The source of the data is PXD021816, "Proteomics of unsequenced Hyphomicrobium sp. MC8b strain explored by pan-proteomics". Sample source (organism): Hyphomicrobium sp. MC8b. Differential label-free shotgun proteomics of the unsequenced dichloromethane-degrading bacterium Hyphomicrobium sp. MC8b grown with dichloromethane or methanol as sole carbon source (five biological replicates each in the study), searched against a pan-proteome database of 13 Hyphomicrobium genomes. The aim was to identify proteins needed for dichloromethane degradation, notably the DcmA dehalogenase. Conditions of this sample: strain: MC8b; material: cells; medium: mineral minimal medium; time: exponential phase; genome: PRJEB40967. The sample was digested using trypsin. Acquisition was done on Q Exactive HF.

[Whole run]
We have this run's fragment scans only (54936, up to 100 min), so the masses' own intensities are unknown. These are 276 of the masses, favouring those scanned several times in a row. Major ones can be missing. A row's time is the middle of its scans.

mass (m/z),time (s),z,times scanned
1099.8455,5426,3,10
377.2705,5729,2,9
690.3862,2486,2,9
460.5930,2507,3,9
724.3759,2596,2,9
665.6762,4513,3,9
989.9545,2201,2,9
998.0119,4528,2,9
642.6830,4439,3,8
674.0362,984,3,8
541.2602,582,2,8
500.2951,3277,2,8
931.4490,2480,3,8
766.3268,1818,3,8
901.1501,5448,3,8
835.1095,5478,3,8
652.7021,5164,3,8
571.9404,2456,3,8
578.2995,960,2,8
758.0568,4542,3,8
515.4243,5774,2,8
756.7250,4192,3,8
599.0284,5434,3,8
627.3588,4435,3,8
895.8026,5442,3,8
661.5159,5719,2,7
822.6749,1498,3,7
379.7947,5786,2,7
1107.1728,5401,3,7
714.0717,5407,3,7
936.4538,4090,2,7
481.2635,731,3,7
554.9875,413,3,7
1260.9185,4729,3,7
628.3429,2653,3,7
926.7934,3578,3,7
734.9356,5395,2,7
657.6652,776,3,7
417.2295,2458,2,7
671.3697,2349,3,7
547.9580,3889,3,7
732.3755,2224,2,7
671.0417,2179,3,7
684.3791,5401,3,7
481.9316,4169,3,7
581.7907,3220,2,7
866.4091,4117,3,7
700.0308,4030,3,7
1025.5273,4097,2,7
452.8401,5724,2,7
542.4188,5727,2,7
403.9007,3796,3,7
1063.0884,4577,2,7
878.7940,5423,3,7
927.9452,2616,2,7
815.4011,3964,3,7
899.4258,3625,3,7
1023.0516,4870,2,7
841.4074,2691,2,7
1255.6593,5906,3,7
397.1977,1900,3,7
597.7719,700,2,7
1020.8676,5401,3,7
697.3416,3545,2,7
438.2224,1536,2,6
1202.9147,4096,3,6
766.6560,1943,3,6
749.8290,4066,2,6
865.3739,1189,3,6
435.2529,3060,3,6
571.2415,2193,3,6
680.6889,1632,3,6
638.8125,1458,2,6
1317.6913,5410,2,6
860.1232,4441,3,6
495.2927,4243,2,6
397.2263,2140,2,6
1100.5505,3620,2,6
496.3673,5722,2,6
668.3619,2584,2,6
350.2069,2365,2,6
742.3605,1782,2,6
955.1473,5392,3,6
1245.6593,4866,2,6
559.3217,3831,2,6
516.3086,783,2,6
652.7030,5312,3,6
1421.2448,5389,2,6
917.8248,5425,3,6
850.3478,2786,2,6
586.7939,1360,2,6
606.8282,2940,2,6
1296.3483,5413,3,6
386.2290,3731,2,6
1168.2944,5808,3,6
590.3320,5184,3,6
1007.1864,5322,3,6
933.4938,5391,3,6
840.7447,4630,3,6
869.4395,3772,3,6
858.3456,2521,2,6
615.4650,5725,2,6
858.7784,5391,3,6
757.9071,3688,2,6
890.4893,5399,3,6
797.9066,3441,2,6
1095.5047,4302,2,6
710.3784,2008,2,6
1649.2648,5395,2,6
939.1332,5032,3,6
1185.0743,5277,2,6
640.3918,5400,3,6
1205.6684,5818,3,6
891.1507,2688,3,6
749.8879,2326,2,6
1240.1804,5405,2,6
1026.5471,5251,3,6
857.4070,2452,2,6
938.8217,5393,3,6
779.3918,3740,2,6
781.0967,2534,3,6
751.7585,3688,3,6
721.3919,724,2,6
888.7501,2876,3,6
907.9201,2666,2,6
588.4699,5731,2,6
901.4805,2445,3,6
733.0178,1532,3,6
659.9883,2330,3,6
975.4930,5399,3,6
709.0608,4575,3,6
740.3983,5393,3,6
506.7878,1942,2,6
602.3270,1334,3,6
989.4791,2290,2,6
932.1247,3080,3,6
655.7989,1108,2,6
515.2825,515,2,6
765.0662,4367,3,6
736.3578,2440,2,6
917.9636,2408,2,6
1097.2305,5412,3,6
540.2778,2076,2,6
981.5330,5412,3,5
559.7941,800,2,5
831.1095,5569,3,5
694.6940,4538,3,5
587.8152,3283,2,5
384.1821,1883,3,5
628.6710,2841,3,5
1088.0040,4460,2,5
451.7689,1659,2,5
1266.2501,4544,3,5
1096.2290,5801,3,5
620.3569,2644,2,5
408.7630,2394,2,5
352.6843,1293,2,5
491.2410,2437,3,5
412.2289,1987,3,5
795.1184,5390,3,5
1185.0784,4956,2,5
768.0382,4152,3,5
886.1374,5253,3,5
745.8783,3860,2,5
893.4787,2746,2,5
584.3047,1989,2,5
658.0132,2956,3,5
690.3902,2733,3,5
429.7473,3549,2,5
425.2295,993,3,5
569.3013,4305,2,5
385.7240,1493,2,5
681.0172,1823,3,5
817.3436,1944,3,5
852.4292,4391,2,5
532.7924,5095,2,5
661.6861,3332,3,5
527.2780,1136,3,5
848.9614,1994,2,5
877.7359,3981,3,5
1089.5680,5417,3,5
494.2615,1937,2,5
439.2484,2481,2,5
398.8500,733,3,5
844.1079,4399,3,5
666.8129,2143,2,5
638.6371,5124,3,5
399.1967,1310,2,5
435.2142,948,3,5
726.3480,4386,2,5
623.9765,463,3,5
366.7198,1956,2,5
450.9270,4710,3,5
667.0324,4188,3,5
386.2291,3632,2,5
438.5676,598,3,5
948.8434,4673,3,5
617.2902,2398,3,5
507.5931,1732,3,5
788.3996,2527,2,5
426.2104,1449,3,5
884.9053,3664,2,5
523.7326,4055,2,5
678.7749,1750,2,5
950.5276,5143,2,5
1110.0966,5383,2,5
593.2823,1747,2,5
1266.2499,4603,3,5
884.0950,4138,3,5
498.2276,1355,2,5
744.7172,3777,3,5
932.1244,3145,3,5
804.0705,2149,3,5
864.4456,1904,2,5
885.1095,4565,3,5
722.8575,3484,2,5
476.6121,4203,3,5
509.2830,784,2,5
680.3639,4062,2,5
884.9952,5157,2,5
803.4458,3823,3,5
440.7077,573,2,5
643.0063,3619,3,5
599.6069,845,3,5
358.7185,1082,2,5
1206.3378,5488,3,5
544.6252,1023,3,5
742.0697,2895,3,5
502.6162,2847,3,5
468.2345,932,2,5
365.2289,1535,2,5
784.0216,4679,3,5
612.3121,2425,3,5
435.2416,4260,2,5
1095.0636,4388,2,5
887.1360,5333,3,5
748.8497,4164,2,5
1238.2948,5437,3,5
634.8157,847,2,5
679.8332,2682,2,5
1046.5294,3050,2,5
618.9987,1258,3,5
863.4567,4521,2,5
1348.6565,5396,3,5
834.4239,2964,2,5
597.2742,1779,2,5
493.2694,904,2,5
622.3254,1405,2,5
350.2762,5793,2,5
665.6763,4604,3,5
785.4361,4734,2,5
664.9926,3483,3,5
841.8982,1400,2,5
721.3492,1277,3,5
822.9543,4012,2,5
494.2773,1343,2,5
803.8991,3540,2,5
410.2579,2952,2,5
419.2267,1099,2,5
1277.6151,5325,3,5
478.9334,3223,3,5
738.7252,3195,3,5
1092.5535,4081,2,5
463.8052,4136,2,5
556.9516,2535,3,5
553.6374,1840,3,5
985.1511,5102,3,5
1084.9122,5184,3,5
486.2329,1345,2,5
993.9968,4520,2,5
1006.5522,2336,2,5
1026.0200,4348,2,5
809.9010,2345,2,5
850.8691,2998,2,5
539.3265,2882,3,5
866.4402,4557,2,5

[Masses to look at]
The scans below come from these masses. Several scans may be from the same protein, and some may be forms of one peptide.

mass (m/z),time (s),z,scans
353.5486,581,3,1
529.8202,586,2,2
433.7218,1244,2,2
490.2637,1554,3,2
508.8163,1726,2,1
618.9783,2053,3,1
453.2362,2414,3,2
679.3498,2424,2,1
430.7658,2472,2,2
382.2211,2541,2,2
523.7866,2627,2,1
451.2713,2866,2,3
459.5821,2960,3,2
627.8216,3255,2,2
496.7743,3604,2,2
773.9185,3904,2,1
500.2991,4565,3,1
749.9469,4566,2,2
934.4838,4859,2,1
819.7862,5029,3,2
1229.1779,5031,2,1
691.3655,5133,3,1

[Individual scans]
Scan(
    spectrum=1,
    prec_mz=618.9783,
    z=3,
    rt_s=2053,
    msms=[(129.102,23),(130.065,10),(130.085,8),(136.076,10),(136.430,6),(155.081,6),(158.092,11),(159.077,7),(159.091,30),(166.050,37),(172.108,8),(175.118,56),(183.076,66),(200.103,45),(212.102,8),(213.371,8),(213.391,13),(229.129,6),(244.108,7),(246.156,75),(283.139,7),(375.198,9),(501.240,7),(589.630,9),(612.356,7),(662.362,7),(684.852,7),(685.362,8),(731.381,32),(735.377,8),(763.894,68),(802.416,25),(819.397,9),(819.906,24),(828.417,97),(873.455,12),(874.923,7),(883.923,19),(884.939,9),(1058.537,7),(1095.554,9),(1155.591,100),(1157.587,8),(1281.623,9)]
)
Top candidate: AQEGTGRPGQAALGWEAR
Certainty: almost certain, 99%
Identified fragments:
155.081	int PG
158.092	y(1)-NH3
159.077	int GT
159.091	W immonium
172.108	a(2)
175.118	y(1)
183.076	b(2)-NH3
200.103	b(2)
229.129	y(2)-NH3
244.108	int GW
246.156	y(2)
283.139	int PGQ
375.198	y(3)
684.852	y(13)(2+)
731.381	y(6)
735.377	y(14)(2+)
763.894	y(15)(2+)
802.416	y(7)
819.397	y(16)-H2O(2+)
819.906	y(16)-NH3(2+)
828.417	y(16)(2+)
873.455	y(8)
883.923	y(17)-NH3(2+)
1058.537	y(10)
1155.591	y(11)

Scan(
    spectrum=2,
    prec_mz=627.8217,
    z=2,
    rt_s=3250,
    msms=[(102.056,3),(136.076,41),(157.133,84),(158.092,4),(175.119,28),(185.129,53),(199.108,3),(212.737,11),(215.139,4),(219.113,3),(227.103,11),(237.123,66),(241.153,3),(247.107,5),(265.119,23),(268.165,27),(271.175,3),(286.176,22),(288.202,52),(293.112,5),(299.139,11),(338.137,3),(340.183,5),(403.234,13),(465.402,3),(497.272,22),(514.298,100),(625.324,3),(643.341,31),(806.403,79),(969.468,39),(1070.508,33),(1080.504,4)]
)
Top candidate: ALTYYEPELR
Certainty: almost certain, 99%
Identified fragments:
102.056	E immonium
136.076	Y immonium
157.133	a(2)
158.092	y(1)-NH3
175.119	y(1)
185.129	b(2)
199.108	int EP-CO
215.139	int LT
227.103	int EP
237.123	int TY-CO
247.107	int TY-H2O
265.119	int TY
268.165	b(3)-H2O
271.175	y(2)-NH3
286.176	b(3)
288.202	y(2)
293.112	int YE
340.183	int PEL
497.272	y(4)-NH3
514.298	y(4)
625.324	y(5)-H2O
643.341	y(5)
806.403	y(6)
969.468	y(7)
1070.508	y(8)

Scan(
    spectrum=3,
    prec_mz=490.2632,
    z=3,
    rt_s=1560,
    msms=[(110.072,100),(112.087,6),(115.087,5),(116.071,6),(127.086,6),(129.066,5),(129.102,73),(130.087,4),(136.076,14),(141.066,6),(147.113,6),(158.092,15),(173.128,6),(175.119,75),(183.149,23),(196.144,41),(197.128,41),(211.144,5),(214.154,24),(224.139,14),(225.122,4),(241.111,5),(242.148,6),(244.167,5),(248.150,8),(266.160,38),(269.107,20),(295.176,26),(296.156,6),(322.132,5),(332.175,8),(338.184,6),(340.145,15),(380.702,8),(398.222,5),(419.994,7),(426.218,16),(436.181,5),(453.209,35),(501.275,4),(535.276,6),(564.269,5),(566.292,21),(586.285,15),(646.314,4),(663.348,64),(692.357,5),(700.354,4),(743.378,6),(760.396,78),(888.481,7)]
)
Top candidate: unknown

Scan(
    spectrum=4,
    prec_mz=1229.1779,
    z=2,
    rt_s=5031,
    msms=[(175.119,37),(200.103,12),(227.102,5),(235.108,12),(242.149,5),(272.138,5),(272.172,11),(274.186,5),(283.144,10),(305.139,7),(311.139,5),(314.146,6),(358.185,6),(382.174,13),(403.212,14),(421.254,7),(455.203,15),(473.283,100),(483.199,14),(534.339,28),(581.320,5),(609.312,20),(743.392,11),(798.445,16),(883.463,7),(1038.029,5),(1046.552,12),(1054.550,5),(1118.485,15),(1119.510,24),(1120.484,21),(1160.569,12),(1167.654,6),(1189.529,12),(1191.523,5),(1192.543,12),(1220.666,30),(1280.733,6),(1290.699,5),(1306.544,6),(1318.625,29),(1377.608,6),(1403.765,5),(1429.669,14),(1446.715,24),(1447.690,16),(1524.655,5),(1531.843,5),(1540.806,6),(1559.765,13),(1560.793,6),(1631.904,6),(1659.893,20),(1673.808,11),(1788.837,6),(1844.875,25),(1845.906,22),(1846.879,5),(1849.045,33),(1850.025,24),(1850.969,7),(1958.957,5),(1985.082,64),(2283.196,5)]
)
Top candidate: AYFARPVLQMLLQQPLN(deam)LANR
Certainty: about even, 50%
Other candidates: AYFARPVLQMLLQQPLN(deam)IANR (about even, 50%)
Identified fragments, assuming the first:
175.119	y(1)
235.108	b(2)
242.149	int LQ
272.138	y(2)-NH3
283.144	int YF-CO
311.139	int YF
382.174	b(3)
473.283	y(4)
581.320	a(5)
609.312	b(5)
798.445	y(7)
1054.550	y(9)
1160.569	b(10)-NH3
1167.654	y(10)
1220.666	p-NH3(2+)
1280.733	y(11)
1290.699	b(11)
1403.765	b(12)
1531.843	b(13)
1631.904	a(14)
1659.893	b(14)
1849.045	y(16)
1985.082	b(17)
2283.196	b(20)

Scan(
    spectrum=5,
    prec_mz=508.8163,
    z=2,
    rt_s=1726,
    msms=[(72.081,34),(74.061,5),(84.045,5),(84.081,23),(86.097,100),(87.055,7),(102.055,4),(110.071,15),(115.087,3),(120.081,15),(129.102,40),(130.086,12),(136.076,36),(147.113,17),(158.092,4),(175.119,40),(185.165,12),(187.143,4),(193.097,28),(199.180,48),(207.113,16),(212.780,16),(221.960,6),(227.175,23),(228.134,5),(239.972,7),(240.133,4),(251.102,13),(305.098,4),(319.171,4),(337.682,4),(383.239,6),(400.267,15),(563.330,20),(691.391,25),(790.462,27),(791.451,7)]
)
Top candidate: LLVQYPKR
Certainty: almost certain, 98%
Identified fragments:
72.081	V immonium
84.045	Q-NH3 immonium
84.081	K-NH3 immonium
86.097	L/I immonium
136.076	Y immonium
158.092	y(1)-NH3
175.119	y(1)
199.180	a(2)
227.175	b(2)
228.134	int VQ
337.682	y(5)-NH3(2+)
383.239	y(3)-NH3
400.267	y(3)
563.330	y(4)
691.391	y(5)
790.462	y(6)

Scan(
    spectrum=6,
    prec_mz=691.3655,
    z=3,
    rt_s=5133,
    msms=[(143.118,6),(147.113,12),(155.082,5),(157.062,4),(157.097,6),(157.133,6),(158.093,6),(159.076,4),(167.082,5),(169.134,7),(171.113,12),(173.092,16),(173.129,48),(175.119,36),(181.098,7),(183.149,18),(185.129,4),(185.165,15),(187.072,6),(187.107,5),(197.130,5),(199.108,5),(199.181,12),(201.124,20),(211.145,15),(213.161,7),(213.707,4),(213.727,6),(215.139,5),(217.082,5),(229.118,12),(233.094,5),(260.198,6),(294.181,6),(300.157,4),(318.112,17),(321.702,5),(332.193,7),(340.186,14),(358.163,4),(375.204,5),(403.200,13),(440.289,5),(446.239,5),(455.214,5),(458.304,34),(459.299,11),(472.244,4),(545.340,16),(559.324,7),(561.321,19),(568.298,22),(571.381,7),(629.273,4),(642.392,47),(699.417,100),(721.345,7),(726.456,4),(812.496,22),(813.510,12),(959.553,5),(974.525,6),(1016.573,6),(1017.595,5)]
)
Top candidate: SSDPLELDPTGFIGPSGLLR picked at isotope +1
Certainty: almost certain, 99%
Identified fragments:
157.062	b(2)-H2O
158.093	y(1)-NH3
175.119	y(1)
321.702	y(6)(2+)
340.186	int PLE
358.163	int ELD
375.204	int GFIG
455.214	int DPLE
458.304	y(4)
545.340	y(5)
559.324	y(11)(2+)
568.298	int PLELD
629.273	b(6)
642.392	y(6)
699.417	y(7)
812.496	y(8)
959.553	y(9)
1016.573	y(10)

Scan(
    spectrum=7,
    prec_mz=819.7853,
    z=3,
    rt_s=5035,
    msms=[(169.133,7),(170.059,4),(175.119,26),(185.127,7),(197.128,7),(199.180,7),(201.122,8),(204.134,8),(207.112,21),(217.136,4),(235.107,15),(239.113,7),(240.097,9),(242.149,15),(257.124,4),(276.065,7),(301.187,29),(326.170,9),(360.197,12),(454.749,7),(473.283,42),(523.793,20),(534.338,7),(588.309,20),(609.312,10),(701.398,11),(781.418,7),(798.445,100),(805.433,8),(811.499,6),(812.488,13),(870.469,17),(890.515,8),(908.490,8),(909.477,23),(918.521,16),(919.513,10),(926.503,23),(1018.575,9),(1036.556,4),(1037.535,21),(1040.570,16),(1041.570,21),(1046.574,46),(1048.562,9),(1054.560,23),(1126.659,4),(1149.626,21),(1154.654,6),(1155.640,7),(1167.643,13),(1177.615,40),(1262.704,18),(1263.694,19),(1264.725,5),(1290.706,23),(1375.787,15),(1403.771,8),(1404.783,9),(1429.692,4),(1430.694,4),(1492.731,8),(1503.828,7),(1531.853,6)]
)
Top candidate: AYFARPVLQMLLQQPLN(deam)LANR
Certainty: about even, 50%
Other candidates: AYFARPVLQMLLQQPLN(deam)IANR (about even, 50%)
Identified fragments, assuming the first:
169.133	int PV-CO
175.119	y(1)
185.127	int LA
197.128	int PV
207.112	a(2)
235.107	b(2)
242.149	int LQ
257.124	int QQ
326.170	int PLN(deam)
360.197	y(3)
473.283	y(4)
523.793	b(9)(2+)
588.309	y(5)
609.312	b(5)
701.398	y(6)
781.418	y(7)-NH3
798.445	y(7)
805.433	b(7)
870.469	b(15)-NH3(2+)
909.477	y(8)-NH3
918.521	b(8)
926.503	y(8)
1018.575	a(9)
1037.535	y(9)-NH3
1040.570	b(18)-H2O(2+)
1046.574	b(9)
1054.560	y(9)
1149.626	a(10)
1167.643	y(10)
1177.615	b(10)
1262.704	a(11)
1263.694	y(11)-NH3
1290.706	b(11)
1375.787	a(12)
1403.771	b(12)
1404.783	b(12) iso1
1531.853	b(13)

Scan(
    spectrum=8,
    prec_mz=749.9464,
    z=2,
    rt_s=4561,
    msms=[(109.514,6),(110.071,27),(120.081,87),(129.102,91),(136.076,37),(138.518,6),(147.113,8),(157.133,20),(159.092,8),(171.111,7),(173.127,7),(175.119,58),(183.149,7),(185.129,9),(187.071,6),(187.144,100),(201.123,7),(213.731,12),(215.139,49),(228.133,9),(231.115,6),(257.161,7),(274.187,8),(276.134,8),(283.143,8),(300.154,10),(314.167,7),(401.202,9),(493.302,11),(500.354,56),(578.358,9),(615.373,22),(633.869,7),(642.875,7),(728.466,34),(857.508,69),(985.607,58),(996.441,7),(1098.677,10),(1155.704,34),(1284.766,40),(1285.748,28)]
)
Top candidate: TLEGLKEIDLLVR
Certainty: almost certain, 99%
Identified fragments:
171.111	int GL
175.119	y(1)
187.071	int EG
187.144	a(2)
215.139	b(2)
257.161	y(2)-NH3
274.187	y(2)
300.154	int LEG
401.202	b(4)
493.302	y(8)(2+)
500.354	y(4)
578.358	y(10)(2+)
615.373	y(5)
633.869	y(11)-H2O(2+)
642.875	y(11)(2+)
728.466	y(6)
857.508	y(7)
985.607	y(8)
1098.677	y(9)
1155.704	y(10)
1284.766	y(11)

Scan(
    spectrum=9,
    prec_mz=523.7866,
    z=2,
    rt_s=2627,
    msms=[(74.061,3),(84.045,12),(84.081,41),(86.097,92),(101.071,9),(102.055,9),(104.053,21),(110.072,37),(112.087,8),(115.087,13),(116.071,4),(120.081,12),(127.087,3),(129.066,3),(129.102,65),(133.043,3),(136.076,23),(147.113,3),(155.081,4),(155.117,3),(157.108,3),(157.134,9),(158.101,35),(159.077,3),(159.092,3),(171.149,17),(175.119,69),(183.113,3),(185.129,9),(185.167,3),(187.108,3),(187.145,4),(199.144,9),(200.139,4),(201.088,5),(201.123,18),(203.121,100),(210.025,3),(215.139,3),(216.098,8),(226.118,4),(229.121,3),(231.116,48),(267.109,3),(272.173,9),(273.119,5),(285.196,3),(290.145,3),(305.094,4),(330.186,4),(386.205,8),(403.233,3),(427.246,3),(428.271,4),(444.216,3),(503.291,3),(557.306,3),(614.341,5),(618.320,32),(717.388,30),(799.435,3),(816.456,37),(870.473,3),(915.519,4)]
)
Top candidate: MVVVSQLDR
Certainty: almost certain, 99%
Identified fragments:
84.045	Q-NH3 immonium
86.097	L/I immonium
101.071	Q immonium
104.053	M immonium
112.087	R-NH3 immonium
157.108	y(1)-H2O
171.149	int VV-CO
175.119	y(1)
187.108	int VS
199.144	int VV
203.121	a(2)
216.098	int SQ
231.116	b(2)
273.119	y(2)-NH3
290.145	y(2)
330.186	b(3)
386.205	y(3)-NH3
403.233	y(3)
618.320	y(5)
717.388	y(6)
799.435	y(7)-NH3
816.456	y(7)
915.519	y(8)

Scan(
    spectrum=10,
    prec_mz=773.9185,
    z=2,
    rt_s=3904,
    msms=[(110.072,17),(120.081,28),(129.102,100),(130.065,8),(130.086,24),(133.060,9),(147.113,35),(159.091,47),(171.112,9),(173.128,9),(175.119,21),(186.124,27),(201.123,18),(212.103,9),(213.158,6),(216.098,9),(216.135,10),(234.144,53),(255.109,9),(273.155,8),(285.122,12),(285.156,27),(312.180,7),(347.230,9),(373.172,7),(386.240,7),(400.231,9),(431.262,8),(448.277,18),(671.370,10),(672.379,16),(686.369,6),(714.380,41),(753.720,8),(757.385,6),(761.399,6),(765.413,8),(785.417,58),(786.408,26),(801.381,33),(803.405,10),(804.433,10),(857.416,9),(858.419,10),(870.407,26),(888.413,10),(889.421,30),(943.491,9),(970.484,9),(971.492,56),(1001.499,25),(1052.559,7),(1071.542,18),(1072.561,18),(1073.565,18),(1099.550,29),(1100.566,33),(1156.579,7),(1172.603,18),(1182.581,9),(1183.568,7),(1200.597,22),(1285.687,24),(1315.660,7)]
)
Top candidate: DRLSLEAWQTLSK
Certainty: almost certain, 99%
Identified fragments:
129.102	y(1)-H2O
130.086	y(1)-NH3
147.113	y(1)
159.091	W immonium
216.135	y(2)-H2O
234.144	y(2)
255.109	b(2)-NH3
347.230	y(3)
448.277	y(4)
714.380	b(6)
765.413	p-NH3(2+)
785.417	b(7)
971.492	b(8)
1099.550	b(9)
1172.603	a(10)
1182.581	b(10)-H2O
1183.568	b(10)-NH3
1200.597	b(10)

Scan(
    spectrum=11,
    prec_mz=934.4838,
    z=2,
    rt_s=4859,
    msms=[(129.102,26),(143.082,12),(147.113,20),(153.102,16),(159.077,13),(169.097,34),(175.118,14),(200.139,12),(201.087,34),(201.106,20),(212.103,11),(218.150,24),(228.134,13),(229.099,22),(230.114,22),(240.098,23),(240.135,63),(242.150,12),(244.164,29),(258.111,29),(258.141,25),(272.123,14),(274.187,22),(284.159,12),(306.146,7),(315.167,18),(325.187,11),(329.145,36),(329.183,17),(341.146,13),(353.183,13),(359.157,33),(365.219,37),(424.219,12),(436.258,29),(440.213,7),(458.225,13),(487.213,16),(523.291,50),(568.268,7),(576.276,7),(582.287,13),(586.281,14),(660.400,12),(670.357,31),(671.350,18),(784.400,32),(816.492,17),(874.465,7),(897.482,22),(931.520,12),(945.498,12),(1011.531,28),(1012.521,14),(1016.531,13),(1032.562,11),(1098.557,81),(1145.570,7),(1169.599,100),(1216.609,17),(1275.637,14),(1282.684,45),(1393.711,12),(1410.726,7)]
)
Top candidate: VSAAEQLASNLNFSAFAK
Certainty: almost certain, 99%
Identified fragments:
129.102	y(1)-H2O
143.082	int AA
147.113	y(1)
159.077	int SA
169.097	b(2)-H2O
200.139	y(2)-H2O
201.087	int AE
212.103	int SAA-H2O
218.150	y(2)
228.134	int NL
230.114	int SAA
240.098	int EQ-H2O
240.135	b(3)-H2O
242.150	int QL
258.111	int EQ
258.141	b(3)
272.123	int AAE
306.146	int FSA
315.167	int SNL
329.145	int AEQ
329.183	b(4)
359.157	int SAAE
365.219	y(3)
436.258	y(4)
440.213	b(5)-H2O
458.225	b(5)
523.291	y(5)
568.268	b(6)-H2O
586.281	b(6)
670.357	y(6)
784.400	y(7)
897.482	y(8)
1011.531	y(9)
1098.557	y(10)
1169.599	y(11)
1282.684	y(12)
1393.711	y(13)-NH3
1410.726	y(13)

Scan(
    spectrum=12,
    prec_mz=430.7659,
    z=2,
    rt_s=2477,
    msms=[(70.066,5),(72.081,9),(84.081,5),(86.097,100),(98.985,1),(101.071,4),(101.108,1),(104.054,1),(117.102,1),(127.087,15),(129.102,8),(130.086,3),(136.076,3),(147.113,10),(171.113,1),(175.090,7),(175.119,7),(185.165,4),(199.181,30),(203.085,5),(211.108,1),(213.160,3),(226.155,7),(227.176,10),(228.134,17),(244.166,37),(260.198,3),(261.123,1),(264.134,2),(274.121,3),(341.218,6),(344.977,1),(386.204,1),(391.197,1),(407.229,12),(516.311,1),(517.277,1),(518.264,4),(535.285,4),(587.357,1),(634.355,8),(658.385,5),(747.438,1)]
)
Against scan 5, the neutral mass is about 156.10 Da lighter. The peaks in common include scan 5's b(2). Moved by the same mass: scan 5's y(3) to 244.166 (y(2) here), y(4) to 407.229 (y(3) here), y(5) to 535.285 (y(4) here), y(6) to 634.355 (y(5) here).
Top candidate: LLVQYPK
Certainty: almost certain, 99%
Identified fragments:
70.066	P immonium
72.081	V immonium
84.081	K-NH3 immonium
86.097	L/I immonium
101.071	Q immonium
101.108	K immonium
129.102	y(1)-H2O
130.086	y(1)-NH3
136.076	Y immonium
147.113	y(1)
185.165	int LV-CO
199.181	a(2)
213.160	int LV
226.155	y(2)-H2O
227.176	b(2)
228.134	int VQ
244.166	y(2)
261.123	int YP
341.218	int LVQ
391.197	int VQY
407.229	y(3)
517.277	y(4)-H2O
518.264	y(4)-NH3
535.285	y(4)
634.355	y(5)
747.438	y(6)

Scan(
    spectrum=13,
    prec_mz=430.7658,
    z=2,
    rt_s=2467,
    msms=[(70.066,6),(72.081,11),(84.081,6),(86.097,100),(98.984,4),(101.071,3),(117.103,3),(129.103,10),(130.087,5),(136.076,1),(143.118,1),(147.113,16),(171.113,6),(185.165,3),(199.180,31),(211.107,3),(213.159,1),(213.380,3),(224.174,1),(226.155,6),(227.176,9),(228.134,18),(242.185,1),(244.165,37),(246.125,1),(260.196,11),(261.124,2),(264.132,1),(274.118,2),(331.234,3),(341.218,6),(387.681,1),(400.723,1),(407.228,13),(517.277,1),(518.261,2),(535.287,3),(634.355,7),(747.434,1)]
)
The same precursor as scan 12 and at about the same time. The peaks in common include scan 12's b(2), y(1), y(2), y(3), y(4), y(5) and y(6).
Top candidate: LLVQYPK
Certainty: almost certain, 99%
Identified fragments:
70.066	P immonium
72.081	V immonium
84.081	K-NH3 immonium
86.097	L/I immonium
101.071	Q immonium
129.103	y(1)-H2O
130.087	y(1)-NH3
136.076	Y immonium
147.113	y(1)
185.165	int LV-CO
199.180	a(2)
213.159	int LV
226.155	y(2)-H2O
227.176	b(2)
228.134	int VQ
244.165	y(2)
261.124	int YP
341.218	int LVQ
407.228	y(3)
517.277	y(4)-H2O
518.261	y(4)-NH3
535.287	y(4)
634.355	y(5)
747.434	y(6)

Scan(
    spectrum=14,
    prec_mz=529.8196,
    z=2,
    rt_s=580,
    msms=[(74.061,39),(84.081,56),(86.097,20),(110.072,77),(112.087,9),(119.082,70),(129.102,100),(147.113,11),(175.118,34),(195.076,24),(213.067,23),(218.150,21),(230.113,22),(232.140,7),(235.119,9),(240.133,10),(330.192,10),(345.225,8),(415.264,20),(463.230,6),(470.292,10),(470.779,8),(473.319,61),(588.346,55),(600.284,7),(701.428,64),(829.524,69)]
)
Top candidate: TQKLDKLGR
Certainty: almost certain, 99%
Identified fragments:
74.061	a(1)
84.081	K-NH3 immonium
86.097	L/I immonium
112.087	R-NH3 immonium
175.118	y(1)
230.113	b(2)
232.140	y(2)
345.225	y(3)
415.264	y(7)(2+)
470.292	y(8)-H2O(2+)
470.779	y(8)-NH3(2+)
473.319	y(4)
588.346	y(5)
701.428	y(6)
829.524	y(7)

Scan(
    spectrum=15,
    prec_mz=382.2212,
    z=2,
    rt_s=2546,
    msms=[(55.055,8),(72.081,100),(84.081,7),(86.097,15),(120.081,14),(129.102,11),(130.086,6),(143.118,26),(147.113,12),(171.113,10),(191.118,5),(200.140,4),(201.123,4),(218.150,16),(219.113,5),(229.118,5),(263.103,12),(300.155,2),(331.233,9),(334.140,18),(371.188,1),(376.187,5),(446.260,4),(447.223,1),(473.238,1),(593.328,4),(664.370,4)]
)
Top candidate: VAFDLAK
Certainty: almost certain, 99%
Identified fragments:
72.081	V immonium
84.081	K-NH3 immonium
86.097	L/I immonium
120.081	F immonium
129.102	y(1)-H2O
130.086	y(1)-NH3
143.118	a(2)
147.113	y(1)
171.113	b(2)
191.118	int AF-CO
200.140	y(2)-H2O
201.123	y(2)-NH3
218.150	y(2)
219.113	int AF
229.118	int DL
263.103	int FD
300.155	int DLA
331.233	y(3)
334.140	int AFD
376.187	int FDL
446.260	y(4)
447.223	int AFDL
593.328	y(5)
664.370	y(6)

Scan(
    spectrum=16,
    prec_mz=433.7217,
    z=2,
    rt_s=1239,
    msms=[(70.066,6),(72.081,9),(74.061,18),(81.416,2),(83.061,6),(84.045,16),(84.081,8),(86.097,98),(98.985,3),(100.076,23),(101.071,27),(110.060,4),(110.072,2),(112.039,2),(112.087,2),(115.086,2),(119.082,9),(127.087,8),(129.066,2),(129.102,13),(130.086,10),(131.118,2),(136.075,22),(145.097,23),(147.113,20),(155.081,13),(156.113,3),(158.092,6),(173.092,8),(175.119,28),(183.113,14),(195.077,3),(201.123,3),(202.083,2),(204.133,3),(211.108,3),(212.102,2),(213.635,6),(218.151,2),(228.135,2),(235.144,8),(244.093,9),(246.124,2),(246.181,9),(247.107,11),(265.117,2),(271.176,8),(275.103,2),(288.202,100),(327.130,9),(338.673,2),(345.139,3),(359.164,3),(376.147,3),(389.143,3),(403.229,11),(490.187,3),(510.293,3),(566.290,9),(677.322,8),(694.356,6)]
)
Top candidate: ATQYDIR
Certainty: almost certain, 99%
Identified fragments:
74.061	T immonium
84.045	Q-NH3 immonium
86.097	L/I immonium
101.071	Q immonium
112.087	R-NH3 immonium
136.075	Y immonium
145.097	a(2)
155.081	b(2)-H2O
158.092	y(1)-NH3
173.092	b(2)
175.119	y(1)
271.176	y(2)-NH3
288.202	y(2)
338.673	y(5)-H2O(2+)
403.229	y(3)
566.290	y(4)
677.322	y(5)-NH3
694.356	y(5)

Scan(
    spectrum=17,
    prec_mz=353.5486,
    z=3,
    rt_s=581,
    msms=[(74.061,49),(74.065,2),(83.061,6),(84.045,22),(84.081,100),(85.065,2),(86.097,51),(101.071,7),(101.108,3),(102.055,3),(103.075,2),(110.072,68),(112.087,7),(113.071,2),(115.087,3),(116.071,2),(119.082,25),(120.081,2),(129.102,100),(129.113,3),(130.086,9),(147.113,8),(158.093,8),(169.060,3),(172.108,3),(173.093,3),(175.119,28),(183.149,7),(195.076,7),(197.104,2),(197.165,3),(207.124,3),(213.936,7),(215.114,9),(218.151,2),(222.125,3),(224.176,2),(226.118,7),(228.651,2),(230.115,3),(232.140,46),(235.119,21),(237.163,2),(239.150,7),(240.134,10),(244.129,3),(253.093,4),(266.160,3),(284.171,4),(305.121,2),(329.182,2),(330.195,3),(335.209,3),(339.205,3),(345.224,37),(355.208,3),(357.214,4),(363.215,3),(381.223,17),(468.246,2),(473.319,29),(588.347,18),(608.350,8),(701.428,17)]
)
The same neutral mass as scan 14, in a different charge state and at about the same time. The peaks in common include scan 14's b(2), y(1), y(2), y(3), y(4), y(5) and y(6).
Top candidate: TQKLDKLGR
Certainty: almost certain, 99%
Identified fragments:
74.061	a(1)
84.045	Q-NH3 immonium
84.081	K-NH3 immonium
86.097	L/I immonium
101.071	Q immonium
101.108	K immonium
112.087	R-NH3 immonium
129.113	R immonium
158.093	y(1)-NH3
175.119	y(1)
215.114	y(2)-NH3
228.651	y(4)-NH3(2+)
230.115	b(2)
232.140	y(2)
237.163	y(4)(2+)
345.224	y(3)
357.214	int KLD
473.319	y(4)
588.347	y(5)
701.428	y(6)

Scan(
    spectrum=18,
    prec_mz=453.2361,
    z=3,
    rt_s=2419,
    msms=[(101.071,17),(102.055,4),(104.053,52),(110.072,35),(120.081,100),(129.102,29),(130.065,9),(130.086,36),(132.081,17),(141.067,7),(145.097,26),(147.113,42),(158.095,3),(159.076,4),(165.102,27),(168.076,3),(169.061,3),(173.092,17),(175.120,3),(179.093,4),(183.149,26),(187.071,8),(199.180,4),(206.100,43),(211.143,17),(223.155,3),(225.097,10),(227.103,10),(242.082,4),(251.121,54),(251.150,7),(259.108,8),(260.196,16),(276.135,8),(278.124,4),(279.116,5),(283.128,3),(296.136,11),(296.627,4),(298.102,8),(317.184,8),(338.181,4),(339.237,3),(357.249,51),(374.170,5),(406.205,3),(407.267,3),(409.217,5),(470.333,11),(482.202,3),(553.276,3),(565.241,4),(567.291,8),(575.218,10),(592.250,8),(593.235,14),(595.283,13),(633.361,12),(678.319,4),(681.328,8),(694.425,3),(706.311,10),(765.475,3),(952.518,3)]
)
Top candidate: MFQGEASHLPLK
Certainty: almost certain, 99%
Identified fragments:
101.071	Q immonium
102.055	E immonium
104.053	M immonium
110.072	H immonium
120.081	F immonium
129.102	y(1)-H2O
130.086	y(1)-NH3
141.067	int AS-H2O
147.113	y(1)
159.076	int AS
169.061	int GE-H2O
183.149	int LP-CO
187.071	int GE
211.143	int LP
223.155	int HL-CO
225.097	int SH
251.121	a(2)
251.150	int HL
260.196	y(2)
276.135	int FQ
278.124	int ASH-H2O
279.116	b(2)
296.136	int ASH
338.181	int SHL
339.237	y(3)-H2O
357.249	y(3)
409.217	int ASHL
470.333	y(4)
565.241	a(5)
593.235	b(5)
694.425	y(6)

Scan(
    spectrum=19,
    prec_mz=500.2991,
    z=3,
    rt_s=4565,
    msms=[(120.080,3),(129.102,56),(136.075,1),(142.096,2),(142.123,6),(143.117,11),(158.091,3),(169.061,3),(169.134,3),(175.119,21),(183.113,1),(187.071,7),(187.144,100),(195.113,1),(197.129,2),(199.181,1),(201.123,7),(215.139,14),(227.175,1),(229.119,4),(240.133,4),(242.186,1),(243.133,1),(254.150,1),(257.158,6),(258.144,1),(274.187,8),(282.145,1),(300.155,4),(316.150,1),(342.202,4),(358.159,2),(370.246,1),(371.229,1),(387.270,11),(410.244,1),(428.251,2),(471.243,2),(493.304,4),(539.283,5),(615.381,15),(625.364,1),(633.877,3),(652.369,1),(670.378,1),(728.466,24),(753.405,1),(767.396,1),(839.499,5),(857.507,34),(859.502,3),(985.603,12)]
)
The same neutral mass as scan 8, at another charge and at about the same time. Shared peaks include scan 8's b(2), y(1), y(2), y(5), y(6), y(7), y(8) and y(8)(2+).
Top candidate: TLEGLKEIDLLVR
Certainty: almost certain, 99%
Identified fragments:
158.091	y(1)-NH3
169.061	int EG-H2O
175.119	y(1)
187.071	int EG
187.144	a(2)
197.129	b(2)-H2O
199.181	int LL-CO
201.123	int ID-CO
215.139	b(2)
227.175	int LL
229.119	int ID
240.133	int KE-H2O
242.186	int LK
243.133	int LE
257.158	y(2)-NH3
258.144	int KE
274.187	y(2)
282.145	int LEG-H2O
300.155	int LEG
342.202	int IDL
358.159	int EID
370.246	y(3)-NH3
371.229	int LKE
387.270	y(3)
428.251	int EGLK
471.243	int EIDL
493.304	y(8)(2+)
615.381	y(5)
633.877	y(11)-H2O(2+)
728.466	y(6)
753.405	b(7)-H2O
839.499	y(7)-H2O
857.507	y(7)
985.603	y(8)

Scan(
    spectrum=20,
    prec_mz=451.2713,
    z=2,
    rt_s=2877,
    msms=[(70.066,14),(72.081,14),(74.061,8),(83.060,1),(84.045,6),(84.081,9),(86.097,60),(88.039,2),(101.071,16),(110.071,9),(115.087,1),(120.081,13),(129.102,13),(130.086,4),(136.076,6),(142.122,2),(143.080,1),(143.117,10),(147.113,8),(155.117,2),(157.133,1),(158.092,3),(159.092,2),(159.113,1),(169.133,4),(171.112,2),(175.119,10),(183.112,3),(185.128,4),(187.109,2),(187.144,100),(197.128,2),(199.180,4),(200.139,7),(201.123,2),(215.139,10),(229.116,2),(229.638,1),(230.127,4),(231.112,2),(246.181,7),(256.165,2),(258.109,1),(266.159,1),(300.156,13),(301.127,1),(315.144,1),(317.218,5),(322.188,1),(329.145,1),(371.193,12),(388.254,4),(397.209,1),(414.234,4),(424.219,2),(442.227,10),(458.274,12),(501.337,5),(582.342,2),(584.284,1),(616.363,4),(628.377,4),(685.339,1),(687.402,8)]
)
Top candidate: TLADLAAVK
Certainty: almost certain, 99%
Identified fragments:
72.081	V immonium
74.061	a(1)
84.081	K-NH3 immonium
86.097	L/I immonium
88.039	D immonium
115.087	int AA-CO
129.102	y(1)-H2O
130.086	y(1)-NH3
143.080	int AA
143.117	int AV-CO
147.113	y(1)
157.133	int LA-CO
171.112	int AV
185.128	int LA
187.144	a(2)
197.128	b(2)-H2O
201.123	int DL-CO
215.139	b(2)
229.116	int DL
246.181	y(2)
256.165	int LAA
300.156	int LAD
317.218	y(3)
371.193	int ADLA
388.254	y(4)
501.337	y(5)
616.363	y(6)
687.402	y(7)

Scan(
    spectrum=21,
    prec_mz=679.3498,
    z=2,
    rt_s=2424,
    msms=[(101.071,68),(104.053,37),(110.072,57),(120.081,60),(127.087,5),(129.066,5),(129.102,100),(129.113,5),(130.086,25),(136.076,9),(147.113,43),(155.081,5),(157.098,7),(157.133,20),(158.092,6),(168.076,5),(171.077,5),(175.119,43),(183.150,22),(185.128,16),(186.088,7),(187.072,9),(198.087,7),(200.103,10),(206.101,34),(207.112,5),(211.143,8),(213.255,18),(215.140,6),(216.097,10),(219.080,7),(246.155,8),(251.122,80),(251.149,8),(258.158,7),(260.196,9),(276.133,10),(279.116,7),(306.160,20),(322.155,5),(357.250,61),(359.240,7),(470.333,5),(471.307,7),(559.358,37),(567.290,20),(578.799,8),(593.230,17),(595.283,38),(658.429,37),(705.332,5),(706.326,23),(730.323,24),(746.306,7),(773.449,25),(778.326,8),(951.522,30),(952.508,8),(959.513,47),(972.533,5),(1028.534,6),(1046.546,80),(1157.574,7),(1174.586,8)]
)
The same neutral mass as scan 18, at another charge and at about the same time. The peaks in common include that scan's b(2), b(5), y(1), y(2), y(3) and y(4).
Top candidate: MFQGEASHLPLK
Certainty: almost certain, 99%
Identified fragments:
101.071	Q immonium
104.053	M immonium
110.072	H immonium
120.081	F immonium
129.102	y(1)-H2O
130.086	y(1)-NH3
147.113	y(1)
251.122	a(2)
260.196	y(2)
279.116	b(2)
357.250	y(3)
470.333	y(4)
593.230	b(5)
951.522	y(9)

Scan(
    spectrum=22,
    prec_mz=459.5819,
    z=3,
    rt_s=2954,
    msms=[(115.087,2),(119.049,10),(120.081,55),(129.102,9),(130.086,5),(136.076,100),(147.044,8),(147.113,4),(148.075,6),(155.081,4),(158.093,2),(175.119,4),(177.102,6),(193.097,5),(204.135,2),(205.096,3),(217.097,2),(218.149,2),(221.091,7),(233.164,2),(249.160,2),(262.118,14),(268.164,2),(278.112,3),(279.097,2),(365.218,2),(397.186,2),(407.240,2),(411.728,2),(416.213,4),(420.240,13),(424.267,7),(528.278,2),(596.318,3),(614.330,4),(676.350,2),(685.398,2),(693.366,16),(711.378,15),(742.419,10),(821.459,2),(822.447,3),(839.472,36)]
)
Top candidate: YGGFLPGIRPGDK
Certainty: almost certain, 99%
Identified fragments:
120.081	F immonium
129.102	y(1)-H2O
130.086	y(1)-NH3
136.076	Y immonium
147.113	y(1)
155.081	int PG
177.102	int GF-CO
193.097	a(2)
205.096	int GF
221.091	b(2)
262.118	int GGF
268.164	int LPG
278.112	b(3)
411.728	y(8)-NH3(2+)
416.213	y(4)
420.240	y(8)(2+)
424.267	int PGIR
685.398	y(6)
742.419	y(7)
821.459	y(8)-H2O
822.447	y(8)-NH3
839.472	y(8)

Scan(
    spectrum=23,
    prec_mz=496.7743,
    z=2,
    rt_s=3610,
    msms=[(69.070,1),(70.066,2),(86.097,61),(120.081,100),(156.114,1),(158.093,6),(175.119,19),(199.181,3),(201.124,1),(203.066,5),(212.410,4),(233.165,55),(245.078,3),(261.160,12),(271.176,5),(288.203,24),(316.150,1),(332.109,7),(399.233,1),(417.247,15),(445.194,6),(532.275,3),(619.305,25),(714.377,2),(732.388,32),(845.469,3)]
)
Top candidate: FLISDEIR
Certainty: almost certain, 99%
Identified fragments:
86.097	L/I immonium
120.081	F immonium
158.093	y(1)-NH3
175.119	y(1)
201.124	int IS
203.066	int SD
233.165	a(2)
245.078	int DE
261.160	b(2)
271.176	y(2)-NH3
288.203	y(2)
316.150	int ISD
332.109	int SDE
399.233	y(3)-H2O
417.247	y(3)
445.194	int ISDE
532.275	y(4)
619.305	y(5)
714.377	y(6)-H2O
732.388	y(6)
845.469	y(7)

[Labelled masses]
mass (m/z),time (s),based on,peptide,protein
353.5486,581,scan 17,TQKLDKLGR,rpsI
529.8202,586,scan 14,TQKLDKLGR,rpsI
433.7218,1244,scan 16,ATQYDIR,rpsI
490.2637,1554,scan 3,unknown,-
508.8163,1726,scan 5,LLVQYPKR,secY
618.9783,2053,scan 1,AQEGTGRPGQAALGWEAR,"Uncharacterized conserved protein, circularly permuted ATPgrasp superfamily (A0A1I7NS95)"
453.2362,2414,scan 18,MFQGEASHLPLK,secY
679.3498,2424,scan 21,MFQGEASHLPLK,secY
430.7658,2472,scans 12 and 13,LLVQYPK,secY
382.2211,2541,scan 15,VAFDLAK,-
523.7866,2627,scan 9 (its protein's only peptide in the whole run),MVVVSQLDR,Cro/C1-type HTH DNA-binding domain-containing protein (A0A1I7MZY7) (rests on one peptide)
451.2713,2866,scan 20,TLADLAAVK,rpsI
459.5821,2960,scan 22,YGGFLPGIRPGDK,secY
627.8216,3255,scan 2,ALTYYEPELR,rpsI
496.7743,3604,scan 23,FLISDEIR,-
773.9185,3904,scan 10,DRLSLEAWQTLSK,"Uncharacterized conserved protein, circularly permuted ATPgrasp superfamily (A0A1I7NS95)"
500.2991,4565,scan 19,TLEGLKEIDLLVR,"Uncharacterized conserved protein, circularly permuted ATPgrasp superfamily (A0A1I7NS95)"
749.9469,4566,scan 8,TLEGLKEIDLLVR,"Uncharacterized conserved protein, circularly permuted ATPgrasp superfamily (A0A1I7NS95)"
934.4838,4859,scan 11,VSAAEQLASNLNFSAFAK,secY
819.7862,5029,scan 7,AYFARPVLQMLLQQPLN(deam)LANR (I or L uncertain),rpsI
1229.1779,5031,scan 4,AYFARPVLQMLLQQPLN(deam)LANR (I or L uncertain),rpsI
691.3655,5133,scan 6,SSDPLELDPTGFIGPSGLLR picked at isotope +1,"Uncharacterized conserved protein, circularly permuted ATPgrasp superfamily (A0A1I7NS95)"

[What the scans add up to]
- Scans 1, 6, 8, 10 and 19: 4 peptides of Uncharacterized conserved protein, circularly permuted ATPgrasp superfamily (SAMN04488557_3178, A0A1I7NS95, Hyphomicrobium facile). These scans cover residues 278-290, 296-315, 385-402 and 625-637 of its 855 residues.
- Scans 2, 4, 7, 14, 16, 17 and 20: 5 peptides of Small ribosomal subunit protein uS9 (rpsI, N0B3F2, Hyphomicrobium denitrificans). These scans cover residues 7-15, 26-34, 66-93 and 115-124 of its 159 residues.
- Scans 5, 11, 12, 13, 18, 21 and 22: 5 peptides of Protein translocase subunit SecY (secY, N0B3U4, Hyphomicrobium denitrificans). These scans cover residues 2-19, 249-256, 262-273 and 353-365 of its 447 residues.